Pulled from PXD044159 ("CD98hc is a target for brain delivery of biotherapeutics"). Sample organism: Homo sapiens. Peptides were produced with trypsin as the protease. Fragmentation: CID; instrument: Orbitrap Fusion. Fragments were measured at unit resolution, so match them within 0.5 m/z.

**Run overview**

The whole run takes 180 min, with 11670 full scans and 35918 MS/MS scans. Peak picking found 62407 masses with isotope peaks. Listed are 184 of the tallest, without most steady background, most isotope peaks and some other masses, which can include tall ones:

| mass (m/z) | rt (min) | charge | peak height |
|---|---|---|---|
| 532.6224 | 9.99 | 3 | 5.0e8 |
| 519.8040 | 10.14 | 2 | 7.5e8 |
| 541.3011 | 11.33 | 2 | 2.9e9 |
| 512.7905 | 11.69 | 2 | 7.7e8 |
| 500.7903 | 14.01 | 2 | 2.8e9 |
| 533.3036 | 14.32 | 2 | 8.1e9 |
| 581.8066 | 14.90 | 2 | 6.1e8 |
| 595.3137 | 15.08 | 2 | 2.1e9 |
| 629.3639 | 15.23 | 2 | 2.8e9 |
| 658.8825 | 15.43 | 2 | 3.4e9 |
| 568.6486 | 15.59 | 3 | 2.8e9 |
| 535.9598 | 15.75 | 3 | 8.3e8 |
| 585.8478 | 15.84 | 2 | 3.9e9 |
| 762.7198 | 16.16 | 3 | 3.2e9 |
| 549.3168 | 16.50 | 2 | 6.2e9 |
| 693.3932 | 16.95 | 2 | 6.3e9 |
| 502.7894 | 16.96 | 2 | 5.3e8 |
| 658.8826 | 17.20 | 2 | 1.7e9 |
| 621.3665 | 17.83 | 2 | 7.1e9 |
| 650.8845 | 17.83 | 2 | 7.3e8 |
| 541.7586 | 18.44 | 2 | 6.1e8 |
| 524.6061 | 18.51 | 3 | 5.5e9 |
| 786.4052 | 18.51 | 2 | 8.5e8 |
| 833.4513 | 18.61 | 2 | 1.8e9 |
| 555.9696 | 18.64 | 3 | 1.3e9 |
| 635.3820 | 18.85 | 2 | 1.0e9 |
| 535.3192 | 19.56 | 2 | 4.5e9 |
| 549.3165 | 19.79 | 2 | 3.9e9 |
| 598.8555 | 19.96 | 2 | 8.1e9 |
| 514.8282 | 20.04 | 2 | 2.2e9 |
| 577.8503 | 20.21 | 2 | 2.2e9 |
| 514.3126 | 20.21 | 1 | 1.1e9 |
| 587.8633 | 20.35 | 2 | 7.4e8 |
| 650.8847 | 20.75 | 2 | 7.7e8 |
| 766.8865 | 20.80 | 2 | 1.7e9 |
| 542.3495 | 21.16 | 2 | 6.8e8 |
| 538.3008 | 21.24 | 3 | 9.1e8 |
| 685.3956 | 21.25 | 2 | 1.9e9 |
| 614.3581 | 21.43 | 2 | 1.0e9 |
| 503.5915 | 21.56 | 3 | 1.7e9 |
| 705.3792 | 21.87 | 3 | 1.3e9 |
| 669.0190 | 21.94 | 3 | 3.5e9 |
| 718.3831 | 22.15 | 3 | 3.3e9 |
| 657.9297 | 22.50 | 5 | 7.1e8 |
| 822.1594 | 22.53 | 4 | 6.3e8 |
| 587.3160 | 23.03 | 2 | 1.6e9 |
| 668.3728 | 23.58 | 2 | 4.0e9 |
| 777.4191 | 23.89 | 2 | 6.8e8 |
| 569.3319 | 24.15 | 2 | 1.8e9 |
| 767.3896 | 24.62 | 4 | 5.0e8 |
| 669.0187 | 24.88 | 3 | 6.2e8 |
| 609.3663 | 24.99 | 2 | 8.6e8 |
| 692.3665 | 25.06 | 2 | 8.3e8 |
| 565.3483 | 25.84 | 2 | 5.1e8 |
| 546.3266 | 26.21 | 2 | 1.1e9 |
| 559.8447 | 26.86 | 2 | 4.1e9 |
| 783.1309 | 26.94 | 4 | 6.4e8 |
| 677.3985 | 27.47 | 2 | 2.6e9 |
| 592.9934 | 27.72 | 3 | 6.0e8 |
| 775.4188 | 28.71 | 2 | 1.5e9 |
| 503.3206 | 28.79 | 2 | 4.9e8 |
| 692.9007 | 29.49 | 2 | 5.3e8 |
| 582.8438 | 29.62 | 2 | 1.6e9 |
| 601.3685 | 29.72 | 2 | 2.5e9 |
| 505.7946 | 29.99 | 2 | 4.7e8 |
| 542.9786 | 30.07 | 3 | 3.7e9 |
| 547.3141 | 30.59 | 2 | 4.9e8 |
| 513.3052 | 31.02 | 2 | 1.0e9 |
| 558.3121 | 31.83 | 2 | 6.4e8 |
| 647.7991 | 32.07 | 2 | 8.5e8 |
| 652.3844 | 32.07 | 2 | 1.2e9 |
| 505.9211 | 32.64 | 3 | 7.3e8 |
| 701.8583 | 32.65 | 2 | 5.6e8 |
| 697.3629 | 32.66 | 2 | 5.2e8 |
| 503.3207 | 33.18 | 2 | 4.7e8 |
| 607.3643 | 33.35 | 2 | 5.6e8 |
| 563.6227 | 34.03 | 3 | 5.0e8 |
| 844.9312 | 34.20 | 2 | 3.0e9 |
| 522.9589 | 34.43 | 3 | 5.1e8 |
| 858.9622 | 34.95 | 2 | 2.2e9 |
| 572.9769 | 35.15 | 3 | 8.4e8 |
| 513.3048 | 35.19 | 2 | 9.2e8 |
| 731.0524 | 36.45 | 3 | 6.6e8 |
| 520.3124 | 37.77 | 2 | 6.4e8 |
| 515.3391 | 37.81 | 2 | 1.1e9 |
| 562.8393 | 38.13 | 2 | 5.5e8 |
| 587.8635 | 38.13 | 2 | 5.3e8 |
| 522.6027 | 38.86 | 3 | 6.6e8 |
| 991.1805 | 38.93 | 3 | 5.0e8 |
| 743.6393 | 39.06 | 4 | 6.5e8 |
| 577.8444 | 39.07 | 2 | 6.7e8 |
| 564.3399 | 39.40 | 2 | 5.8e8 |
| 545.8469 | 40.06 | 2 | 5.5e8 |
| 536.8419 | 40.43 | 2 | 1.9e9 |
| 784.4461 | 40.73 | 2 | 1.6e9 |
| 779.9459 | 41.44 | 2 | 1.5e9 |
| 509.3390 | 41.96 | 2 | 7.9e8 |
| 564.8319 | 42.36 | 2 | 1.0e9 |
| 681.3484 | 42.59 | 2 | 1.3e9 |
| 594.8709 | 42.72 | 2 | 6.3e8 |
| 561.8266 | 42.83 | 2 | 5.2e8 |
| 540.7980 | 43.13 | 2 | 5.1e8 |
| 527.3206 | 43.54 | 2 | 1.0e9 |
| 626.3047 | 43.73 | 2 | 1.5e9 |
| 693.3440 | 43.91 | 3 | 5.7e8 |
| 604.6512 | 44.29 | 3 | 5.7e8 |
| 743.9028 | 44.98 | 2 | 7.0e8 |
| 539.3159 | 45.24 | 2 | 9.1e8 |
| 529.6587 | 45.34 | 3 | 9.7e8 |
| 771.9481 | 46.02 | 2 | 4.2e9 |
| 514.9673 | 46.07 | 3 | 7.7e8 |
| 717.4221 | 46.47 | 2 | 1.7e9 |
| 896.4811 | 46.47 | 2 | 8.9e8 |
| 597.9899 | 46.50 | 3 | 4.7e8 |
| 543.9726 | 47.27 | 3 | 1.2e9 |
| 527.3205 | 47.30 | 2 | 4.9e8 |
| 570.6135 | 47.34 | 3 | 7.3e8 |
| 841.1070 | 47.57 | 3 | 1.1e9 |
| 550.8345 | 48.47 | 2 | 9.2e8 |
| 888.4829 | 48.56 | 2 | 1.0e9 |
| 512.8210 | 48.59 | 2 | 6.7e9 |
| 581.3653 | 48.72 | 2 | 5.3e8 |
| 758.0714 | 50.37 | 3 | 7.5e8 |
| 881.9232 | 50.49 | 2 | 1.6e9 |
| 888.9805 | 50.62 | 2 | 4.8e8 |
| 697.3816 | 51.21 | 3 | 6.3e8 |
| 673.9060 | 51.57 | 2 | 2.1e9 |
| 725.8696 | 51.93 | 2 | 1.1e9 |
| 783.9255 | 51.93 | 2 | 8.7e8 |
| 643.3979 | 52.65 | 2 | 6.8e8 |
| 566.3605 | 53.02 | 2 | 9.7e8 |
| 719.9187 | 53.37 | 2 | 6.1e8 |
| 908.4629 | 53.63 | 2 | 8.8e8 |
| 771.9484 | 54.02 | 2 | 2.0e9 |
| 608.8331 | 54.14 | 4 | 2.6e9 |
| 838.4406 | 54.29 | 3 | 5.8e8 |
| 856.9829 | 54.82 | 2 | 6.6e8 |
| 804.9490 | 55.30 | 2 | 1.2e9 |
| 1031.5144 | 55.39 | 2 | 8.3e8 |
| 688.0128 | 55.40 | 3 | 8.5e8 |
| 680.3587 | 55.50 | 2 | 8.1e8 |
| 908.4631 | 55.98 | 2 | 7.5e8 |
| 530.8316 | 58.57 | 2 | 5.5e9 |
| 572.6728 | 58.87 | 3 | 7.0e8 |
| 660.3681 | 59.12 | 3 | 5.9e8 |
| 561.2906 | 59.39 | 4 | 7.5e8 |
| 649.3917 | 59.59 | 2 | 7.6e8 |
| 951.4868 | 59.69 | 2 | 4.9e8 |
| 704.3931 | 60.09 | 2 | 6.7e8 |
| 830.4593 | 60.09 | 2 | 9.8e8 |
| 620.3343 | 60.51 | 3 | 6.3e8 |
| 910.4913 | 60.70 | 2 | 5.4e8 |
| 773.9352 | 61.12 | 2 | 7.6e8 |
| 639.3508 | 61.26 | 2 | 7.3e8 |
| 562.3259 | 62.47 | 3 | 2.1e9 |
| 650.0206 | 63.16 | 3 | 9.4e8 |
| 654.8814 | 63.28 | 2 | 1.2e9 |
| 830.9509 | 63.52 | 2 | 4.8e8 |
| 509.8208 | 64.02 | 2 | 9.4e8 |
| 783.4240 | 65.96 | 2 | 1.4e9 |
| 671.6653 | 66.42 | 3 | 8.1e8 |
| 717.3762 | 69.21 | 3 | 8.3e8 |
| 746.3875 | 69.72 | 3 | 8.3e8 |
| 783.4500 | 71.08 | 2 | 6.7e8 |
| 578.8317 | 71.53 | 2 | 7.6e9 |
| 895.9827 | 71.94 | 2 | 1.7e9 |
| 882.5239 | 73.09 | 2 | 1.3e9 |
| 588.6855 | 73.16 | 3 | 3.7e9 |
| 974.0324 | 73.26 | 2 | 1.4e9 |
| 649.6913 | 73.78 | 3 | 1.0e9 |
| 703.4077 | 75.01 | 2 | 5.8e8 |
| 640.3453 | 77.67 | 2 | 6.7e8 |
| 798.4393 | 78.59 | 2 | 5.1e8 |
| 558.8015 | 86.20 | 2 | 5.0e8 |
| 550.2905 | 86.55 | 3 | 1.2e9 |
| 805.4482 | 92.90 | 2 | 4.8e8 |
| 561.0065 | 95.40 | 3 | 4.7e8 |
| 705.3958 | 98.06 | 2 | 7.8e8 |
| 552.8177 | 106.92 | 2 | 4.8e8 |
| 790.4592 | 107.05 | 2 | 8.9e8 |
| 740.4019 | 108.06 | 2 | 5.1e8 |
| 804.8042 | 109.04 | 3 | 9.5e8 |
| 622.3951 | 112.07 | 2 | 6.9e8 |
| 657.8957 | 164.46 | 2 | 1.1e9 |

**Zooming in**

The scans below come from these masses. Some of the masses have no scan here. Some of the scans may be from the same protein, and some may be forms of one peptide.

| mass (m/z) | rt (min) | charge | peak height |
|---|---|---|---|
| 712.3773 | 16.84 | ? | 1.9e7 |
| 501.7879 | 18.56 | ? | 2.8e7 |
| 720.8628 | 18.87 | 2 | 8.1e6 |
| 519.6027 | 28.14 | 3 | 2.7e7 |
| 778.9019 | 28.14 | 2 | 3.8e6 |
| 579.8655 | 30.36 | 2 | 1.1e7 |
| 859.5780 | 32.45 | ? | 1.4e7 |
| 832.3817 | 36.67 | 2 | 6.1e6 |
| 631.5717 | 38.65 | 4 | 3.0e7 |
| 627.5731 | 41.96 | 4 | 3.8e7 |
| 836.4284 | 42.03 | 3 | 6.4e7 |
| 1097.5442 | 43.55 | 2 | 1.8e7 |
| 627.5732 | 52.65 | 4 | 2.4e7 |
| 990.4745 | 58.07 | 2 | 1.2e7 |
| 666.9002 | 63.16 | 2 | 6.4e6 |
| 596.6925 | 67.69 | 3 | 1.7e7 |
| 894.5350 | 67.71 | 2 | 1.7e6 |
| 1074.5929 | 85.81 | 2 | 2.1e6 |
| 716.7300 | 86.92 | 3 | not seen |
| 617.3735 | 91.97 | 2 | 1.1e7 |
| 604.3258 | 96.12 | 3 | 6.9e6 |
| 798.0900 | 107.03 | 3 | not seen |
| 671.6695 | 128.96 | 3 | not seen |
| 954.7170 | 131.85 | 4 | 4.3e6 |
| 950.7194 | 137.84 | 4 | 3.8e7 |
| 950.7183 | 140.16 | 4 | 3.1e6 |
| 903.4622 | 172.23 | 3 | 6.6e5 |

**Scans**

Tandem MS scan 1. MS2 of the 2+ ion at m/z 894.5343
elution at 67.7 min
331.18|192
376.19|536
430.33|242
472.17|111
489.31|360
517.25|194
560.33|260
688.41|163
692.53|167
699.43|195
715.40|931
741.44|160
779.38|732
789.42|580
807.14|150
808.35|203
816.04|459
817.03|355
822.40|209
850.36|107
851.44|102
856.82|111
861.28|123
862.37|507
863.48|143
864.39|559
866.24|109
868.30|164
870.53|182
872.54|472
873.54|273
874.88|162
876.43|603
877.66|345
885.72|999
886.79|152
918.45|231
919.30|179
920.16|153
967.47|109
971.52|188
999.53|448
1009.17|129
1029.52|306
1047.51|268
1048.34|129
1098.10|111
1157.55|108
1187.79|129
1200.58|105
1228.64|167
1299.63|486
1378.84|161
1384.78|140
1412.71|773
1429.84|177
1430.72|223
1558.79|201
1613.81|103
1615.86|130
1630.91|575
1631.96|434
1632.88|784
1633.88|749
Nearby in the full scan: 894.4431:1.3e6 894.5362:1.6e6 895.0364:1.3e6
Peptide matches: {"(tmt)-ELLREETGAALK(tmt)": 0.99}
Source protein: Collagen alpha-1(XVIII) chain (COL18A1, P39060)
Fragment assignments: 376.19 y1; 489.31 y2; 560.33 y3; 688.41 y5; 789.42 y6; 918.45 y7; 1047.51 y8; 1429.84 y11; 715.40 y11^2; 472.17 b2; 741.44 b4; 870.53 b5; 999.53 b6; 1157.55 b8; 1228.64 b9; 1299.63 b10; 1412.71 b11; 331.18 a1; 971.52 a6; 1200.58 a9; 1384.78 a11; 885.72 prec-H2O^2; 1048.34 y8+i

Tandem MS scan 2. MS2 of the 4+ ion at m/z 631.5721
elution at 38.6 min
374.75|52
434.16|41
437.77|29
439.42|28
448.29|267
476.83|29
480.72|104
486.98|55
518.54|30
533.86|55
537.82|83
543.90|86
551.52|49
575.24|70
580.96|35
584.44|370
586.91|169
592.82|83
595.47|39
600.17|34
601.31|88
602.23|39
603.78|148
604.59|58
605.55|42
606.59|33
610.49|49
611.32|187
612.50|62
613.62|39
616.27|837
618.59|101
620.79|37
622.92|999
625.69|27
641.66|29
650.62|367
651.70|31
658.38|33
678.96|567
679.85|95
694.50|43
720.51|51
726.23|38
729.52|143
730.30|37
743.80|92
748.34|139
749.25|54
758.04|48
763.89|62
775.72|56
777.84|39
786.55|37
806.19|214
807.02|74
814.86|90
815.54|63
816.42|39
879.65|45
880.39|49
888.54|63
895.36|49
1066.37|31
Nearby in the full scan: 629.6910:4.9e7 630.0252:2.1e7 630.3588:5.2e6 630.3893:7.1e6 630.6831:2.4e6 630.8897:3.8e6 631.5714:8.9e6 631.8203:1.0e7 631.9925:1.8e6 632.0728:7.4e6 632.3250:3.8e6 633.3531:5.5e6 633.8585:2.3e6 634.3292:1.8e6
Peptide matches: {"(tmt)-GEQGFM(ox)GNTGPTGAVGDRGP(ox)K(tmt)": 0.70}
Source protein: Collagen alpha-2(IV) chain (COL4A2, P08572), if the peptide is right
Fragment assignments: 650.62 y11^2; 678.96 y12^2; 729.52 y13^2; 786.55 y14^2; 814.86 y15^2; 543.90 y15^3; 888.54 y16^2; 601.31 b4; 748.34 b5; 895.36 b6; 448.29 b6^2; 1066.37 b8; 603.78 b10-H2O^2; 584.44 b9^2 or b4-NH3; 592.82 y16^3 or y10-H2O^2; 602.23 b4+i; 749.25 b5+i

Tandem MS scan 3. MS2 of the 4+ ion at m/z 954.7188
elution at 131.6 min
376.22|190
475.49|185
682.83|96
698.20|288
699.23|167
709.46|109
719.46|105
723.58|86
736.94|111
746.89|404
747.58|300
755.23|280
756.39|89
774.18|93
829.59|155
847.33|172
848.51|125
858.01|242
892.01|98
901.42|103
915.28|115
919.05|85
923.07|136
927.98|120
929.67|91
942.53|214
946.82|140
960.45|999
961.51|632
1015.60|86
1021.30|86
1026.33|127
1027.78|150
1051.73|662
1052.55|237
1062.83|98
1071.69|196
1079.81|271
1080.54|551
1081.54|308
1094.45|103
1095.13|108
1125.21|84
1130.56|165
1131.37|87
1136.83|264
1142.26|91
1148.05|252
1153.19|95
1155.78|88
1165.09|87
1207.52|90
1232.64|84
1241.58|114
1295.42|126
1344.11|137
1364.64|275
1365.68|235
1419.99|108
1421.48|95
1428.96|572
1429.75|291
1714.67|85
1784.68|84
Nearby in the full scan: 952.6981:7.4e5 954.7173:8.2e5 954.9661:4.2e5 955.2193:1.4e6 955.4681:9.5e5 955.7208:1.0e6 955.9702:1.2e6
Peptide matches: {"(tmt)-GFP(ox)GDAGLP(ox)GPP(ox)GFLGPP(ox)GP(ox)AGTP(ox)GQIDC(cam)DTDVK(tmt)": 0.20, "(tmt)-GFP(ox)GDAGLP(ox)GPP(ox)GFLGP(ox)P(ox)GPAGTP(ox)GQIDC(cam)DTDVK(tmt)": 0.15}
Same sequence; the site is what is uncertain.
Source protein: Collagen alpha-2(IV) chain (COL4A2, P08572), if the peptide is right
Fragment assignments (top candidate): 376.22 y1; 746.89 y11^2; 1051.73 y18^2; 1136.83 y20^2; 1295.42 y23^2; 1344.11 y24^2; 1428.96 y26^2; 719.46 b5; 847.33 b7; 960.45 b8; 1130.56 b10; 829.59 b15^2; 942.53 b8-H2O; 961.51 b8+i; 1131.37 b10+i

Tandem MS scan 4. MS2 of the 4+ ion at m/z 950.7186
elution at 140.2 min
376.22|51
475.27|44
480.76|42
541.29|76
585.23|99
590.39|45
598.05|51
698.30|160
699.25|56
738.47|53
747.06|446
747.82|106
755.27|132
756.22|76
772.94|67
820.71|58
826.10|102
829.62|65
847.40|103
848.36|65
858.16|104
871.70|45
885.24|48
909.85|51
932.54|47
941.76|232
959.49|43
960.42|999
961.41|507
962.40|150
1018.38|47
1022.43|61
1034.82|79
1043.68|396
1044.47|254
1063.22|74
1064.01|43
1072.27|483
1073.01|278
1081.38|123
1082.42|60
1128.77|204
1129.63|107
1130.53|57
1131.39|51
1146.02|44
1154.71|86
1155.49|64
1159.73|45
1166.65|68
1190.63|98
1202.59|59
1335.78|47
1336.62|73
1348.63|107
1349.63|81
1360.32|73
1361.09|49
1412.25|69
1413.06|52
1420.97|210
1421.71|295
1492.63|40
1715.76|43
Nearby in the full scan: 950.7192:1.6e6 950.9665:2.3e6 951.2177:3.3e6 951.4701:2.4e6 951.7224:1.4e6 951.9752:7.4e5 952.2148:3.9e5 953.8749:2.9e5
Peptide matches: {"(tmt)-GFP(ox)GDAGLP(ox)GPP(ox)GFLGPP(ox)GPAGTP(ox)GQIDC(cam)DTDVK(tmt)": 0.35}
Source protein: Collagen alpha-2(IV) chain (COL4A2, P08572), if the peptide is right
Fragment assignments: 376.22 y1; 475.27 y2; 590.39 y3; 1081.38 y7; 541.29 y7^2; 1492.63 y11; 747.06 y11^2; 826.10 y13^2; 909.85 y15^2; 1043.68 y18^2; 1072.27 y19^2; 1128.77 y20^2; 1335.78 y24^2; 1420.97 y26^2; 847.40 b7; 960.42 b8; 858.16 b16^2; 1154.71 b23^2; 1360.32 b27^2; 848.36 b7+i; 961.41 b8+i; 1082.42 y7+i

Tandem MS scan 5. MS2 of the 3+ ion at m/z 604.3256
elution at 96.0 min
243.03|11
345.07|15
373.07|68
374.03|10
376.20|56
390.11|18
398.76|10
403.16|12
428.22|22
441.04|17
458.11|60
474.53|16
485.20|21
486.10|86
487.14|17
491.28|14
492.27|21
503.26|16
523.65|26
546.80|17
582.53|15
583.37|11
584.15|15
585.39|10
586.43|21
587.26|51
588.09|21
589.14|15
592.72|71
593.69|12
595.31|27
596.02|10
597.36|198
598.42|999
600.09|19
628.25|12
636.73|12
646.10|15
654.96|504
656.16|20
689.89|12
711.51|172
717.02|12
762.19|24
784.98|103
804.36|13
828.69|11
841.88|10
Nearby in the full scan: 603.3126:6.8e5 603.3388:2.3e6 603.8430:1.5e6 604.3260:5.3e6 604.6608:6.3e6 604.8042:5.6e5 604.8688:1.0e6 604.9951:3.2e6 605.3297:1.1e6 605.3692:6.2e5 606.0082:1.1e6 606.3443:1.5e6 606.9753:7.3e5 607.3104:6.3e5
Peptide matches: {"QNFIDPLQNLHDK(tmt)": 0.99}
Source protein: Endophilin-A1 (SH3GL2, Q99962)
Fragment assignments: 376.20 y1; 428.22 y5^2; 492.27 y6^2; 597.36 y8^2; 654.96 y9^2; 711.51 y10^2; 784.98 y11^2; 373.07 b3-NH3; 485.20 b4-H2O; 486.10 b4-NH3; 598.42 prec-H2O^3; 374.03 b3-NH3+i; 487.14 b4-NH3+i

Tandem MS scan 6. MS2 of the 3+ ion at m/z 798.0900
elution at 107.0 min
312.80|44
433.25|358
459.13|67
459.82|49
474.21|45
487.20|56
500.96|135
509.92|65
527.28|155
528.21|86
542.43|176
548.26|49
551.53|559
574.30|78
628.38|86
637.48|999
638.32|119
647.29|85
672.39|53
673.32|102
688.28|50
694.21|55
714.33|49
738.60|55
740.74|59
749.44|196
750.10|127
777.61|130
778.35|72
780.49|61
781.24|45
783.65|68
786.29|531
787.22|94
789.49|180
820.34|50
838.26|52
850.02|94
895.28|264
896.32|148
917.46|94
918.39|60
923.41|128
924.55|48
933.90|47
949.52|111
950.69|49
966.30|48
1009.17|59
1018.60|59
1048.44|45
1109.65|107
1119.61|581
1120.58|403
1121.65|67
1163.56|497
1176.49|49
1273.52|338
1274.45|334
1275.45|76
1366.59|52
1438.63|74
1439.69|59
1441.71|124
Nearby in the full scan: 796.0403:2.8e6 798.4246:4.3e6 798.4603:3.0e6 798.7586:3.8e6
Peptide matches: {"(tmt)-LP(ox)APPPVTTPPLAGGSSTEDSR": 0.30}
Source protein: Collagen alpha-1(XVIII) chain (COL18A1, P39060), if the peptide is right
Fragment assignments: 694.21 y6; 838.26 y8; 895.28 y9; 966.30 y10; 1176.49 y12; 1273.52 y13; 637.48 y13^2; 688.28 y14^2; 933.90 y19^2; 527.28 b3; 917.46 b7; 1018.60 b8; 1119.61 b9; 749.44 b13^2; 850.02 b16^2; 1109.65 b21^2; 820.34 y8-H2O; 628.38 y13-H2O^2; 896.32 y9+i; 918.39 b7+i; 1120.58 b9+i; 1274.45 y13+i

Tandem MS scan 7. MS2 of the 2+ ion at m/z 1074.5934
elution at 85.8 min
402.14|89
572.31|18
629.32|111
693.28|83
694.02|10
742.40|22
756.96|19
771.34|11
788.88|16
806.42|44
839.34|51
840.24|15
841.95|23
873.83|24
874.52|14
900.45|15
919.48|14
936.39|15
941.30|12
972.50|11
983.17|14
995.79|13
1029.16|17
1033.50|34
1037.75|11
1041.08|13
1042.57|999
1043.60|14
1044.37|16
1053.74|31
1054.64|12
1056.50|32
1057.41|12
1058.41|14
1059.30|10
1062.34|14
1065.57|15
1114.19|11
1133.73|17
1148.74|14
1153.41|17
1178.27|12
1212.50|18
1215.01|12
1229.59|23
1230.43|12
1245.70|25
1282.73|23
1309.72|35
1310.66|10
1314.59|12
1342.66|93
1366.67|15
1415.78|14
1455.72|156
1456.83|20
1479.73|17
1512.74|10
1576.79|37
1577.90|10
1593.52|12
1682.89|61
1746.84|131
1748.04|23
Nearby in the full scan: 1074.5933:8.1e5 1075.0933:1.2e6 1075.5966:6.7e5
Peptide matches: {"(tmt)-GDP(ox)GPP(ox)GPPPVILP(ox)GM(ox)K(tmt)": 0.70}
Source protein: Collagen alpha-2(IV) chain (COL4A2, P08572), if the peptide is right
Fragment assignments: 693.28 y4; 806.42 y5; 1309.72 y10; 1576.79 y13; 1746.84 y15; 873.83 y15^2; 402.14 b2; 839.34 b7; 1033.50 b9; 1229.59 b11; 1342.66 b12; 1455.72 b13; 840.24 b7+i; 1230.43 b11+i; 1310.66 y10+i; 1456.83 b13+i; 1577.90 y13+i

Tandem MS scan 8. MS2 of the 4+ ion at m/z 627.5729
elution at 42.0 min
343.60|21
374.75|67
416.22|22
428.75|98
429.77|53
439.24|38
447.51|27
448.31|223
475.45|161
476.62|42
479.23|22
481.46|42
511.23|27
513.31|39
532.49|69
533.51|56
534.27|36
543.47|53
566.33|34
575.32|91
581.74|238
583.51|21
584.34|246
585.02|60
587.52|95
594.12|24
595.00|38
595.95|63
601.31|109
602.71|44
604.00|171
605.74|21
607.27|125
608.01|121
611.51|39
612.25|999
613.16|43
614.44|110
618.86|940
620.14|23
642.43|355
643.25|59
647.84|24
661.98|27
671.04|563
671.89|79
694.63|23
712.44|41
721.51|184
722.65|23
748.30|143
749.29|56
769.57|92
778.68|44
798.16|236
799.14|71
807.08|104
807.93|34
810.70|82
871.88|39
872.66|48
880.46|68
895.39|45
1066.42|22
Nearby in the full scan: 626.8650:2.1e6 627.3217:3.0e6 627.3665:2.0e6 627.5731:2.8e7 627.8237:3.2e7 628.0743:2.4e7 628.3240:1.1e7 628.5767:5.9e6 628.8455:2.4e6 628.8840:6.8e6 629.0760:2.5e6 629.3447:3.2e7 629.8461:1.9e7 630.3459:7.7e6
Peptide matches: {"(tmt)-GEQGFM(ox)GNTGPTGAVGDRGPK(tmt)": 0.99}
Source protein: Collagen alpha-2(IV) chain (COL4A2, P08572)
Fragment assignments: 642.43 y11^2; 428.75 y11^3; 671.04 y12^2; 721.51 y13^2; 807.08 y15^2; 880.46 y16^2; 587.52 y16^3; 416.22 b2; 601.31 b4; 748.30 b5; 895.39 b6; 769.57 y14-H2O^2; 798.16 y15-H2O^2; 604.00 b10-H2O^2; 584.34 b4-NH3 or b9^2; 749.29 b5+i

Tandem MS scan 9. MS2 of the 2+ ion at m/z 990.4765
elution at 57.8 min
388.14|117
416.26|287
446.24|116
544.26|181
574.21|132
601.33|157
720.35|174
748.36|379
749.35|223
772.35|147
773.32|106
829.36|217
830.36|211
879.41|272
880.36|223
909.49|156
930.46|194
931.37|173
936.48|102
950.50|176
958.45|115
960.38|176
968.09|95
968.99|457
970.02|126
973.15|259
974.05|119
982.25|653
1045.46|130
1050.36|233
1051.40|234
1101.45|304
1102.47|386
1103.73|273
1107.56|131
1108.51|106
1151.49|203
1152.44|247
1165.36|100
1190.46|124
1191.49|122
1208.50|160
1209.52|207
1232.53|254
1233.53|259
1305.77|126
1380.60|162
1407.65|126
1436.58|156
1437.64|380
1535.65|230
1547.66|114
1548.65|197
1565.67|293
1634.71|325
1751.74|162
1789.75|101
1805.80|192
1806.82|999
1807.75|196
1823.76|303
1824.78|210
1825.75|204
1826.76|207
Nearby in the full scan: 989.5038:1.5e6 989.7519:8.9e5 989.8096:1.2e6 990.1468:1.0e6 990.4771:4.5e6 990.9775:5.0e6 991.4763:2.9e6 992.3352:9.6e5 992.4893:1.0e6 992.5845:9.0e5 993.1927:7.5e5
Relative to scan 8, the neutral mass is about 527.32 Da lighter. Recurring here: scan 8's b2, b4 and b5.
Peptide matches: {"(tmt)-GEQGFMGNTGPTGAVGDR": 0.99}
Source protein: Collagen alpha-2(IV) chain (COL4A2, P08572)
Fragment assignments: 446.24 y4; 574.21 y6; 772.35 y8; 829.36 y9; 930.46 y10; 1101.45 y12; 1232.53 y13; 1436.58 y15; 416.26 b2; 544.26 b3; 601.33 b4; 748.36 b5; 879.41 b6; 936.48 b7; 1050.36 b8; 1151.49 b9; 1208.50 b10; 1805.80 b17; 1547.66 y16-NH3; 1190.46 b10-H2O; 388.14 a2; 720.35 a5; 982.25 prec-NH3^2; 749.35 b5+i

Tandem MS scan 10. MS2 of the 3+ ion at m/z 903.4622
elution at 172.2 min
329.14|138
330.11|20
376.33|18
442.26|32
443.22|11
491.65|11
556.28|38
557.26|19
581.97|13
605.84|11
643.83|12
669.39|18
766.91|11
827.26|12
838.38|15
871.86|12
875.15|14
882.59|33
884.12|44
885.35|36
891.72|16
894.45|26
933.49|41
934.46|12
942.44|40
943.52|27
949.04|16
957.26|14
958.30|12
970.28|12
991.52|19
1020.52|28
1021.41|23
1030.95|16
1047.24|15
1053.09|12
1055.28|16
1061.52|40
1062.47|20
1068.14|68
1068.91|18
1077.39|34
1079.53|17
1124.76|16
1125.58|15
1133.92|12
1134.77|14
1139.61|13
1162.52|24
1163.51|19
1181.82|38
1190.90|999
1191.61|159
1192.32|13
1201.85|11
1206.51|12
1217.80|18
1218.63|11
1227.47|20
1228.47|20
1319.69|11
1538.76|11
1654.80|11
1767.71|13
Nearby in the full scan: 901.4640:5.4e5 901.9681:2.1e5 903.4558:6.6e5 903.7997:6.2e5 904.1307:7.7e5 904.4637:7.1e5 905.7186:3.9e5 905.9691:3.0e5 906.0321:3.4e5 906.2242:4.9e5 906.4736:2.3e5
Peptide matches: {"(tmt)-AGLYGEIGATGDFGDIGDTINLPGR": 0.99}
Source protein: Collagen alpha-2(IV) chain (COL4A2, P08572)
Fragment assignments: 329.14 y3; 442.26 y4; 556.28 y5; 942.44 y9; 933.49 b7; 1061.52 b9; 1162.52 b10; 1538.76 b14; 884.12 b16^2; 1020.52 b19^2; 1077.39 b20^2; 1190.90 b22^2; 1068.14 b20-H2O^2; 1181.82 b22-H2O^2; 1191.61 a11; 557.26 y5+i; 934.46 b7+i; 943.52 y9+i; 1062.47 b9+i; 1163.51 b10+i

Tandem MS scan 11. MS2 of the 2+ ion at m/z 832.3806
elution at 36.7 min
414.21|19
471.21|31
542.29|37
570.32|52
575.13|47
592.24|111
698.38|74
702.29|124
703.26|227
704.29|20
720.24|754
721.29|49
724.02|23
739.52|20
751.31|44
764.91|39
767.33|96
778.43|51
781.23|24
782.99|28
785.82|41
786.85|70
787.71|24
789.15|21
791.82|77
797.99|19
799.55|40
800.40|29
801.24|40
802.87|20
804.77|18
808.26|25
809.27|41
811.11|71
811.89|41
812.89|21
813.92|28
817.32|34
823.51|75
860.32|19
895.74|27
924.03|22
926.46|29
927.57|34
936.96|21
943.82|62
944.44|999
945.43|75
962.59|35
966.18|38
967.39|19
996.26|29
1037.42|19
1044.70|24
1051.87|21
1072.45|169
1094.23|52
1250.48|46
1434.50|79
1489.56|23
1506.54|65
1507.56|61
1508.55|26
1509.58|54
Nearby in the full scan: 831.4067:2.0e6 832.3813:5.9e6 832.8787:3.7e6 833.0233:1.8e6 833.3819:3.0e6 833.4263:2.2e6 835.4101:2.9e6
Peptide matches: {"(tmt)-PSGVQMDQPC(cam)C(cam)R": 0.99}
Source protein: Endophilin-A1 (SH3GL2, Q99962)
Fragment assignments: 592.24 y4; 720.24 y5; 1250.48 y10; 414.21 b2; 471.21 b3; 570.32 b4; 698.38 b5; 944.44 b7; 1072.45 b8; 1489.56 b11; 575.13 y4-NH3; 702.29 y5-H2O; 703.26 y5-NH3; 817.32 y6-H2O; 926.46 b7-H2O; 542.29 a4; 823.51 prec-H2O^2; 704.29 y5-NH3+i; 721.29 y5+i; 945.43 b7+i

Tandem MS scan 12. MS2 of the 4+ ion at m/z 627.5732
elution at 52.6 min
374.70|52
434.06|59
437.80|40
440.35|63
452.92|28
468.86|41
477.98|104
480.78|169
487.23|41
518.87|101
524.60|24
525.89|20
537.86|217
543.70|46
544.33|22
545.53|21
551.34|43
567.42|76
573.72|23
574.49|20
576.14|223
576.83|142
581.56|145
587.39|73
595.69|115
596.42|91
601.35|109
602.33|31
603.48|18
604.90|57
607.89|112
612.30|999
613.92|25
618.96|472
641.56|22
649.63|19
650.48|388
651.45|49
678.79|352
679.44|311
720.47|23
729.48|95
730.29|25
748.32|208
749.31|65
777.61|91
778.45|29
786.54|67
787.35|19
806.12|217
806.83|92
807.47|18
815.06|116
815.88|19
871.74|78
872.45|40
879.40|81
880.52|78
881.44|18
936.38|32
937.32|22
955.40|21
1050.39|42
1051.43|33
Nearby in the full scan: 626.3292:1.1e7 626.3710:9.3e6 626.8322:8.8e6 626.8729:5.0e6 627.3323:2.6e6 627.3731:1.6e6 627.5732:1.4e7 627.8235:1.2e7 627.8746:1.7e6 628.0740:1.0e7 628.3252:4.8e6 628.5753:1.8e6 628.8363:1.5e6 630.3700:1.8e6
Compared with scan 9, the neutral mass is about 527.33 Da heavier. Recurring here: that scan's b3, b4, b5, b6, b7 and b8.
Peptide matches: {"(tmt)-GEQGFMGNTGPTGAVGDRGP(ox)K(tmt)": 0.70}
Source protein: Collagen alpha-2(IV) chain (COL4A2, P08572), if the peptide is right
Fragment assignments: 650.48 y11^2; 678.79 y12^2; 729.48 y13^2; 786.54 y14^2; 815.06 y15^2; 544.33 b3; 601.35 b4; 748.32 b5; 879.40 b6; 936.38 b7; 1050.39 b8; 604.90 b10^2; 777.61 y14-H2O^2; 806.12 y15-H2O^2; 595.69 b10-H2O^2; 602.33 b4+i; 749.31 b5+i; 937.32 b7+i; 1051.43 b8+i

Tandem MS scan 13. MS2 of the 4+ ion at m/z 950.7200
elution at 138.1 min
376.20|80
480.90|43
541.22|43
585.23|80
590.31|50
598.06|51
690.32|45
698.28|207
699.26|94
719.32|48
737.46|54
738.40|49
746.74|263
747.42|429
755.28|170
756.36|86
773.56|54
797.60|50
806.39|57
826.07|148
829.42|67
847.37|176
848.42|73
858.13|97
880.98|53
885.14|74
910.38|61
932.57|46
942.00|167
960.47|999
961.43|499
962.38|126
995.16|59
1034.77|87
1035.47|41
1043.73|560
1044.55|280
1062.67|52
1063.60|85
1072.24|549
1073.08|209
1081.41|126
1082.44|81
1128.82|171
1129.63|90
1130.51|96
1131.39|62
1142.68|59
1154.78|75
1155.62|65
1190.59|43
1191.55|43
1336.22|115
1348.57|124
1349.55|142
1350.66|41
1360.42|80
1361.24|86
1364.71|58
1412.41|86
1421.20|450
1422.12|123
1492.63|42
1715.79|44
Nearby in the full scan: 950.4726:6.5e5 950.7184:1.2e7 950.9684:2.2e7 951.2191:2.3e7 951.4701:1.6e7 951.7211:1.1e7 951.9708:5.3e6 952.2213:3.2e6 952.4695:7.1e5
Peptide matches: {"(tmt)-GFP(ox)GDAGLP(ox)GPP(ox)GFLGPP(ox)GPAGTP(ox)GQIDC(cam)DTDVK(tmt)": 0.60}
Source protein: Collagen alpha-2(IV) chain (COL4A2, P08572), if the peptide is right
Fragment assignments: 376.20 y1; 590.31 y3; 806.39 y5; 1081.41 y7; 541.22 y7^2; 690.32 y10^2; 1492.63 y11; 746.74 y11^2; 826.07 y13^2; 995.16 y17^2; 1043.73 y18^2; 1072.24 y19^2; 1128.82 y20^2; 719.32 b5; 847.37 b7; 960.47 b8; 1130.51 b10; 858.13 b16^2; 1154.78 b23^2; 1360.42 b27^2; 848.42 b7+i; 961.43 b8+i; 1082.44 y7+i; 1131.39 b10+i

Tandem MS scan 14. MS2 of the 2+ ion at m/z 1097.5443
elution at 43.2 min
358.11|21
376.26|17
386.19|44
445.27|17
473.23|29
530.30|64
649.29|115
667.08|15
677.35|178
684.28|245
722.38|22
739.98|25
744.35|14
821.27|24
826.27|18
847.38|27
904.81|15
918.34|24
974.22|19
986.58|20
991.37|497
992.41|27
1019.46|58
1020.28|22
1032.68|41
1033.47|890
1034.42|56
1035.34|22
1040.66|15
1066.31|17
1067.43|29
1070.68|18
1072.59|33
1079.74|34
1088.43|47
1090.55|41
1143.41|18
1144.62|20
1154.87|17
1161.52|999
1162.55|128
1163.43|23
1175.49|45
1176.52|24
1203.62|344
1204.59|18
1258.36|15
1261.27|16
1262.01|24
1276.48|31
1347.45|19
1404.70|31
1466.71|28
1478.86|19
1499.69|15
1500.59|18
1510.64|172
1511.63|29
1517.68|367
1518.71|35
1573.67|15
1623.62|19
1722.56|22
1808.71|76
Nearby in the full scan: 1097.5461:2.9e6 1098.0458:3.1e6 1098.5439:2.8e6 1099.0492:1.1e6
Peptide matches: {"(tmt)-GVSGFP(ox)GADGIP(ox)GHP(ox)GQGGPR": 0.75}
Source protein: Collagen alpha-2(IV) chain (COL4A2, P08572), if the peptide is right
Fragment assignments: 684.28 y7; 821.27 y8; 991.37 y10; 1161.52 y12; 1276.48 y13; 1404.70 y15; 1517.68 y16; 473.23 b3; 530.30 b4; 677.35 b5; 847.38 b7; 918.34 b8; 1033.47 b9; 1090.55 b10; 1203.62 b11; 1510.64 b14; 1499.69 y16-H2O; 1072.59 b10-H2O; 358.11 a2; 445.27 a3; 649.29 a5; 1175.49 a11; 1088.43 prec-H2O^2; 992.41 y10+i; 1034.42 b9+i; 1162.55 y12+i; 1204.59 b11+i; 1511.63 b14+i; 1518.71 y16+i

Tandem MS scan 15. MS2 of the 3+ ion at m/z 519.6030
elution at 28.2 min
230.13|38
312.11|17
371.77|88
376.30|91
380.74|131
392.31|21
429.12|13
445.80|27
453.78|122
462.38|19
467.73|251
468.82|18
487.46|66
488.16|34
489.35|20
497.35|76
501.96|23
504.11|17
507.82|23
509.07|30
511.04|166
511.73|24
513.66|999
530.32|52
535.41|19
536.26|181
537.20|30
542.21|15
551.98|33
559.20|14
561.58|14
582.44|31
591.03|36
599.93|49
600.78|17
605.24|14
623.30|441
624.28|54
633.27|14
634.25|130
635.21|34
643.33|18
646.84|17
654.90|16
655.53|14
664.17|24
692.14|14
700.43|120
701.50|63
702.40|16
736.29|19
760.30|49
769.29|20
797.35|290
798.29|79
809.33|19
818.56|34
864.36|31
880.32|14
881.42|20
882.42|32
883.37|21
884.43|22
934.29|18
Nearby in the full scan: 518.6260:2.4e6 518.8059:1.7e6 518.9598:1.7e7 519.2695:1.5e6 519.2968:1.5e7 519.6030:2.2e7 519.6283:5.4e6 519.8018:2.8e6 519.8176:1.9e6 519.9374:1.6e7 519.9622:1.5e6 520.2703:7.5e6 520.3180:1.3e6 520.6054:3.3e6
Peptide matches: {"(tmt)-EQFYHSC(cam)K(tmt)": 0.99}
Source protein: CDK5 regulatory subunit-associated protein 3 (CDK5RAP3, Q96JB5)
Fragment assignments: 376.30 y1; 536.26 y2; 623.30 y3; 760.30 y4; 380.74 y4^2; 599.93 y7^2; 634.25 b3; 797.35 b4; 467.73 b5^2; 511.04 b6^2; 371.77 y4-H2O^2; 513.66 prec-H2O^3; 537.20 y2+i; 624.28 y3+i; 635.21 b3+i; 798.29 b4+i

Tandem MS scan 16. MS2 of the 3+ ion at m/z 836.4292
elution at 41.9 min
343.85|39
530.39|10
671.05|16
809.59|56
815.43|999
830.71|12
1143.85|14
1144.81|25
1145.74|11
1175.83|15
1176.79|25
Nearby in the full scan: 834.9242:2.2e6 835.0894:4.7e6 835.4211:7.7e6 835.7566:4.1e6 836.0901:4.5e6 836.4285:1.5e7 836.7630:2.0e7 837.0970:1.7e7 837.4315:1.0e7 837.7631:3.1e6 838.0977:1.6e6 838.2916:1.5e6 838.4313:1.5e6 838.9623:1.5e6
Peptide matches: {"(tmt)-GEQGFM(ox)GNTGPTGAVGDRGPK(tmt)": 0.60}
Source protein: Collagen alpha-2(IV) chain (COL4A2, P08572), if the peptide is right
Fragment assignments: 530.39 y3; 343.85 y4^2

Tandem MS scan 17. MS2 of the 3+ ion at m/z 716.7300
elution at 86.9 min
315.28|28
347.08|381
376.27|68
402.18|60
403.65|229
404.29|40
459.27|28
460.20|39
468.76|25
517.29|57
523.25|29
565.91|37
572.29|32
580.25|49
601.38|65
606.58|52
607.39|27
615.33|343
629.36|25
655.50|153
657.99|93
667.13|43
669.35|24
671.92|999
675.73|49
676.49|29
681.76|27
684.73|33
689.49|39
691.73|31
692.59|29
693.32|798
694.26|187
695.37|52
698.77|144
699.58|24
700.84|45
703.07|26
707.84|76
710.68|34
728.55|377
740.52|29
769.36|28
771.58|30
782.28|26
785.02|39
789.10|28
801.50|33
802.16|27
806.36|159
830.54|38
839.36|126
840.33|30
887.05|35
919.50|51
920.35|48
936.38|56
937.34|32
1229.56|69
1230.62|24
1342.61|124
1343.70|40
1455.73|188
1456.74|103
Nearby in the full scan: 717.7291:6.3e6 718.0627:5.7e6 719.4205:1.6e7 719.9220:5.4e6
Peptide matches: {"(tmt)-GDP(ox)GPP(ox)GPPPVILP(ox)GM(ox)K(tmt)": 0.70}
Source protein: Collagen alpha-2(IV) chain (COL4A2, P08572), if the peptide is right
Fragment assignments: 376.27 y1; 523.25 y2; 580.25 y3; 693.32 y4; 347.08 y4^2; 806.36 y5; 403.65 y5^2; 919.50 y6; 655.50 y10^2; 740.52 y12^2; 789.10 y13^2; 402.18 b2; 572.29 b4; 669.35 b5; 782.28 b6; 839.36 b7; 936.38 b8; 468.76 b8^2; 517.29 b9^2; 565.91 b10^2; 1229.56 b11; 615.33 b11^2; 1342.61 b12; 671.92 b12^2; 1455.73 b13; 728.55 b13^2; 785.02 b14^2; 887.05 b16^2; 694.26 y4+i; 840.33 b7+i; 937.34 b8+i; 1230.62 b11+i; 1343.70 b12+i; 1456.74 b13+i

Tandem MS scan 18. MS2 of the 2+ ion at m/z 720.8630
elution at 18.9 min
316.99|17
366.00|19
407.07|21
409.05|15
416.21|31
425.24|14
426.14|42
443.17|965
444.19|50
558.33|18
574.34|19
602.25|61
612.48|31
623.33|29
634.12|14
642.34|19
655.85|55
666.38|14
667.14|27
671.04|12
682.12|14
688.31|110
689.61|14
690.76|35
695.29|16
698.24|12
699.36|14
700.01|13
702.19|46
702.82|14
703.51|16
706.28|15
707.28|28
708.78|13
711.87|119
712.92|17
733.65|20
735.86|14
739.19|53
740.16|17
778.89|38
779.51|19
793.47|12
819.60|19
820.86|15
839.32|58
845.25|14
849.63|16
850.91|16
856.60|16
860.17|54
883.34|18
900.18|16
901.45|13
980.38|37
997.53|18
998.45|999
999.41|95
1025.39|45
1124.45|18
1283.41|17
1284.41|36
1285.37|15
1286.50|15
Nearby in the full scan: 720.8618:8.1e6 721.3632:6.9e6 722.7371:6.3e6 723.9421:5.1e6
Peptide matches: {"(tmt)-SVWHGSDPNGR": 0.99}
Source protein: Collagen alpha-1(XVIII) chain (COL18A1, P39060)
Fragment assignments: 443.17 y4; 702.19 y7; 839.32 y8; 1025.39 y9; 416.21 b2; 602.25 b3; 998.45 b7; 426.14 y4-NH3; 980.38 b7-H2O; 711.87 prec-H2O^2; 444.19 y4+i; 999.41 b7+i

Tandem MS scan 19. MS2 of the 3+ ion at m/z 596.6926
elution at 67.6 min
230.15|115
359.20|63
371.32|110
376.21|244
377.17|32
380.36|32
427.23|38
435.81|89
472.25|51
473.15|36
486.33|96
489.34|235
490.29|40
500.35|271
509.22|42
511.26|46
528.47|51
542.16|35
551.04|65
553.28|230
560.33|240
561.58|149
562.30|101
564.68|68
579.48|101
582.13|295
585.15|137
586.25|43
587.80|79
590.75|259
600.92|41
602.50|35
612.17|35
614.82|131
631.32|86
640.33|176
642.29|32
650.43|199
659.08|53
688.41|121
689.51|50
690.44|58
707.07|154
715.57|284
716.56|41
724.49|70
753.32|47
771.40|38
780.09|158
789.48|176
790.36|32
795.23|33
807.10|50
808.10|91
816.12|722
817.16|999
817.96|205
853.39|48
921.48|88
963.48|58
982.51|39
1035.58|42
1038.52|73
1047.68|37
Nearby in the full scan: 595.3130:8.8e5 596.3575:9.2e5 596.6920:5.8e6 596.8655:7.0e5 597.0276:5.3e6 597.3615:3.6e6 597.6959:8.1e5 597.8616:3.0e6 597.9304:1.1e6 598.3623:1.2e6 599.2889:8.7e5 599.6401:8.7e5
Same neutral mass as scan 1, at another charge and at about the same time. Recurring here: that scan's y1, y2, y3, y5, y6, y8 and y11^2.
Peptide matches: {"(tmt)-ELLREETGAALK(tmt)": 0.99}
Source protein: Collagen alpha-1(XVIII) chain (COL18A1, P39060)
Fragment assignments: 376.21 y1; 489.34 y2; 560.33 y3; 631.32 y4; 688.41 y5; 789.48 y6; 1047.68 y8; 602.50 y9^2; 659.08 y10^2; 715.57 y11^2; 371.32 b4^2; 435.81 b5^2; 500.35 b6^2; 579.48 b8^2; 614.82 b9^2; 650.43 b10^2; 707.07 b11^2; 771.40 y6-H2O; 724.49 b4-NH3; 982.51 b6-NH3; 590.75 prec-H2O^3; 377.17 y1+i; 490.29 y2+i; 689.51 y5+i; 790.36 y6+i

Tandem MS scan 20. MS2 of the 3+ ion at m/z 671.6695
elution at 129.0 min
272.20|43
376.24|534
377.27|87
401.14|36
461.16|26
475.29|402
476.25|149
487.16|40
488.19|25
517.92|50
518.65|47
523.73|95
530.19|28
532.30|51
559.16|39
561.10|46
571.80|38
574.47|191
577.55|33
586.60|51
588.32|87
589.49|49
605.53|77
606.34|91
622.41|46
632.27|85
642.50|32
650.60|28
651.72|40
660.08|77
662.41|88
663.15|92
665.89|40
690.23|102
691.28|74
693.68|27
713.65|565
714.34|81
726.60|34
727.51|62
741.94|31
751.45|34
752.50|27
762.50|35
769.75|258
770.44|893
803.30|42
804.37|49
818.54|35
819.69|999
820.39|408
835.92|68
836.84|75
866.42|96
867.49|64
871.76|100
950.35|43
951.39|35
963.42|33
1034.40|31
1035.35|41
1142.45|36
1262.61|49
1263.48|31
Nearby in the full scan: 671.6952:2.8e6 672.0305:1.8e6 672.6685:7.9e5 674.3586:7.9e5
Peptide matches: {"(tmt)-VFGVEGSSAFLEC(cam)EPR": 0.90}
Source protein: Semaphorin-3B (SEMA3B, Q13214)
Fragment assignments: 272.20 y2; 401.14 y3; 561.10 y4; 690.23 y5; 803.30 y6; 950.35 y7; 769.75 y14^2; 632.27 b4; 818.54 b6; 532.30 b9^2; 662.41 b11^2; 871.76 b14^2; 523.73 b9-H2O^2 or b9-NH3^2

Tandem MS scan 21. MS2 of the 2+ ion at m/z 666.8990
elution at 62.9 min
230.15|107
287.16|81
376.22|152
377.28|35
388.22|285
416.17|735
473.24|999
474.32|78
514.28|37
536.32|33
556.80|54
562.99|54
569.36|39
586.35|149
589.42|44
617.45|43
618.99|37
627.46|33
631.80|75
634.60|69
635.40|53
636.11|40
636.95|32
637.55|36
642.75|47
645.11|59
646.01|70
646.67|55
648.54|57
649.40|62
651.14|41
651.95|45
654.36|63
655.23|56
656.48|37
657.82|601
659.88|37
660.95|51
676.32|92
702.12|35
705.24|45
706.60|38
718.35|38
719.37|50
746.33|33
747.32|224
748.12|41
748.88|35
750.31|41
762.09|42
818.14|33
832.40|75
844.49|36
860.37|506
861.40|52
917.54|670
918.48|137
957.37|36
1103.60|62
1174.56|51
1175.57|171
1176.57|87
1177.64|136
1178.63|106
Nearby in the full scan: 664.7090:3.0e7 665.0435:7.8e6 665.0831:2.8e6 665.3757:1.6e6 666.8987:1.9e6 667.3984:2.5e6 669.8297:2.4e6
Peptide matches: {"(tmt)-GEPYALPK(tmt)": 0.99}
Source protein: Collagen alpha-2(IV) chain (COL4A2, P08572)
Fragment assignments: 376.22 y1; 473.24 y2; 586.35 y3; 917.54 y6; 287.16 b1; 416.17 b2; 676.32 b4; 747.32 b5; 860.37 b6; 569.36 y3-NH3; 388.22 a2; 719.37 a5; 832.40 a6; 657.82 prec-H2O^2; 377.28 y1+i; 474.32 y2+i; 748.12 b5+i; 861.40 b6+i; 918.48 y6+i

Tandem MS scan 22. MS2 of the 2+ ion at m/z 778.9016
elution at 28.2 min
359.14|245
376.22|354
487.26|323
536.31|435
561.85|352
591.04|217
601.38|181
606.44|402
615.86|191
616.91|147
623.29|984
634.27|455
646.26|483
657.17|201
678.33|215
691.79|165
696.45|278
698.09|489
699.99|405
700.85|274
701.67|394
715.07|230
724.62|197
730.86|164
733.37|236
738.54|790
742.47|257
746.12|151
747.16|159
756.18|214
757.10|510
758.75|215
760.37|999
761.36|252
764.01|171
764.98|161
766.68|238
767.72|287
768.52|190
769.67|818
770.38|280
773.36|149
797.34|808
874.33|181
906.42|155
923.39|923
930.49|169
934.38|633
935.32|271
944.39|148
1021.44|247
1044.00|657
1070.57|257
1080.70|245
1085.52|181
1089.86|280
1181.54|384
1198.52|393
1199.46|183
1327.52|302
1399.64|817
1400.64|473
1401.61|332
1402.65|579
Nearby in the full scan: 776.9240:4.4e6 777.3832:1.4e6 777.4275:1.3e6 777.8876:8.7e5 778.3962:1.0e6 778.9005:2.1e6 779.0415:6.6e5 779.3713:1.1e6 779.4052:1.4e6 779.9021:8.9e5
Same neutral mass as scan 15, in a different charge state and at about the same time. Shared peaks include that scan's b3, b4, y1, y2, y3 and y4.
Peptide matches: {"(tmt)-EQFYHSC(cam)K(tmt)": 0.99}
Source protein: CDK5 regulatory subunit-associated protein 3 (CDK5RAP3, Q96JB5)
Fragment assignments: 376.22 y1; 536.31 y2; 623.29 y3; 760.37 y4; 923.39 y5; 1070.57 y6; 1198.52 y7; 359.14 b1; 487.26 b2; 634.27 b3; 797.34 b4; 934.38 b5; 1021.44 b6; 1181.54 b7; 906.42 y5-NH3 or a5; 769.67 prec-H2O^2; 761.36 y4+i; 935.32 b5+i; 1199.46 y7+i

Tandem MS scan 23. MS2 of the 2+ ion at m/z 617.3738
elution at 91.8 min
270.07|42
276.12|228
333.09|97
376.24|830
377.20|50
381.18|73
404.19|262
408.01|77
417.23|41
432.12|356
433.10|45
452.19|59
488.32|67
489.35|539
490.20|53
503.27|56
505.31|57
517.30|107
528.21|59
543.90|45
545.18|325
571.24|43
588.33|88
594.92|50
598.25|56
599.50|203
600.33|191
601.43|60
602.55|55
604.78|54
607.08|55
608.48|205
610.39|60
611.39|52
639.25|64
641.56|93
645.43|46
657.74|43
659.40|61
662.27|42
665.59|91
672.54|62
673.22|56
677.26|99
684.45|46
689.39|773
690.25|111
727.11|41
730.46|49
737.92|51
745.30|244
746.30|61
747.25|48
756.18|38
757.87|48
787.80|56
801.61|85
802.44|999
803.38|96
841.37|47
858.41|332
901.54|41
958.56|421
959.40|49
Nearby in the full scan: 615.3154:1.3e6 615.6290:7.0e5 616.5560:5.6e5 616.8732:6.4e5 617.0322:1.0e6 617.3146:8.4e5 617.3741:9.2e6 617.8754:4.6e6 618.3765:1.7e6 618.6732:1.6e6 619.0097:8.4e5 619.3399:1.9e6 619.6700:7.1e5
Peptide matches: {"FQGVIAELK(tmt)": 0.99}
Source protein: Collagen alpha-1(XVIII) chain (COL18A1, P39060)
Fragment assignments: 376.24 y1; 489.35 y2; 689.39 y4; 802.44 y5; 901.54 y6; 958.56 y7; 276.12 b2; 333.09 b3; 432.12 b4; 545.18 b5; 745.30 b7; 858.41 b8; 528.21 b5-NH3; 598.25 b6-H2O; 841.37 b8-NH3; 404.19 a4; 517.30 a5; 588.33 a6; 608.48 prec-H2O^2; 377.20 y1+i; 433.10 b4+i; 490.20 y2+i; 690.25 y4+i; 746.30 b7+i; 803.38 y5+i; 959.40 y7+i

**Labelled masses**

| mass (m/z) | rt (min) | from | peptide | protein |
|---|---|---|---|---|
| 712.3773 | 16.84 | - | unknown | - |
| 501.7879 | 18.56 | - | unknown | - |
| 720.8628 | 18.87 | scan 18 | (tmt)-SVWHGSDPNGR | COL18A1 |
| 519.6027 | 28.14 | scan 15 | (tmt)-EQFYHSC(cam)K(tmt) | CDK5RAP3 |
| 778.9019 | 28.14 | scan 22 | (tmt)-EQFYHSC(cam)K(tmt) | CDK5RAP3 |
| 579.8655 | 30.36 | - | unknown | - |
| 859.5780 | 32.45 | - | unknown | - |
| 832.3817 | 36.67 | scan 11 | (tmt)-PSGVQMDQPC(cam)C(cam)R | SH3GL2 |
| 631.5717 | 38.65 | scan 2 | (tmt)-GEQGFM(ox)GNTGPTGAVGDRGP(ox)K(tmt) (uncertain) | COL4A2, if the peptide is right |
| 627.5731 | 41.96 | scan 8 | (tmt)-GEQGFM(ox)GNTGPTGAVGDRGPK(tmt) | COL4A2 |
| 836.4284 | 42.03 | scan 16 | (tmt)-GEQGFM(ox)GNTGPTGAVGDRGPK(tmt) (uncertain) | COL4A2, if the peptide is right |
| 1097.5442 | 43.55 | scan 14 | (tmt)-GVSGFP(ox)GADGIP(ox)GHP(ox)GQGGPR (uncertain) | COL4A2, if the peptide is right |
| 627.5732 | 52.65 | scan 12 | (tmt)-GEQGFMGNTGPTGAVGDRGP(ox)K(tmt) (uncertain) | COL4A2, if the peptide is right |
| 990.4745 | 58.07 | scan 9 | (tmt)-GEQGFMGNTGPTGAVGDR | COL4A2 |
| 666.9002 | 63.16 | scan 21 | (tmt)-GEPYALPK(tmt) | COL4A2 |
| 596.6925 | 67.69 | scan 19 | (tmt)-ELLREETGAALK(tmt) | COL18A1 |
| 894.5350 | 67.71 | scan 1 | (tmt)-ELLREETGAALK(tmt) | COL18A1 |
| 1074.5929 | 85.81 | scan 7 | (tmt)-GDP(ox)GPP(ox)GPPPVILP(ox)GM(ox)K(tmt) (uncertain) | COL4A2, if the peptide is right |
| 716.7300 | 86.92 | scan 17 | (tmt)-GDP(ox)GPP(ox)GPPPVILP(ox)GM(ox)K(tmt) (uncertain) | COL4A2, if the peptide is right |
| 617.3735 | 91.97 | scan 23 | FQGVIAELK(tmt) | COL18A1 |
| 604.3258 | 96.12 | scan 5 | QNFIDPLQNLHDK(tmt) | SH3GL2 |
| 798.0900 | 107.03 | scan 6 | (tmt)-LP(ox)APPPVTTPPLAGGSSTEDSR (only a guess) | COL18A1, if the peptide is right |
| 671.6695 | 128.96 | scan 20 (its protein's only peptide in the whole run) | (tmt)-VFGVEGSSAFLEC(cam)EPR | SEMA3B (rests on one peptide) |
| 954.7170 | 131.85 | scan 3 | (tmt)-GFP(ox)GDAGLP(ox)GPP(ox)GFLGPP(ox)GP(ox)AGTP(ox)GQIDC(cam)DTDVK(tmt) (only a guess) | COL4A2, if the peptide is right |
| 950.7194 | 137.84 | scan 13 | (tmt)-GFP(ox)GDAGLP(ox)GPP(ox)GFLGPP(ox)GPAGTP(ox)GQIDC(cam)DTDVK(tmt) (uncertain) | COL4A2, if the peptide is right |
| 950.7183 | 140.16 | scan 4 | (tmt)-GFP(ox)GDAGLP(ox)GPP(ox)GFLGPP(ox)GPAGTP(ox)GQIDC(cam)DTDVK(tmt) (only a guess) | COL4A2, if the peptide is right |
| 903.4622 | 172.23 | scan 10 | (tmt)-AGLYGEIGATGDFGDIGDTINLPGR | COL4A2 |

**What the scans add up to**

- Scans 1, 18, 19 and 23: 3 peptides of Collagen alpha-1(XVIII) chain (COL18A1, P39060). These scans cover residues 631-639, 675-686 and 1689-1699 of its 1754 residues. Scan 6 may belong here too.
- Scans 5 and 11: 2 peptides of Endophilin-A1 (SH3GL2, Q99962). These scans cover residues 137-149 and 285-296 of its 352 residues.
- Scans 8, 9, 10 and 21: 4 peptides of Collagen alpha-2(IV) chain (COL4A2, P08572). These scans cover residues 169-176, 1078-1102 and 1350-1370 of its 1712 residues. Scans 2, 3, 4, 7, 12, 13, 14, 16 and 17 may belong here too.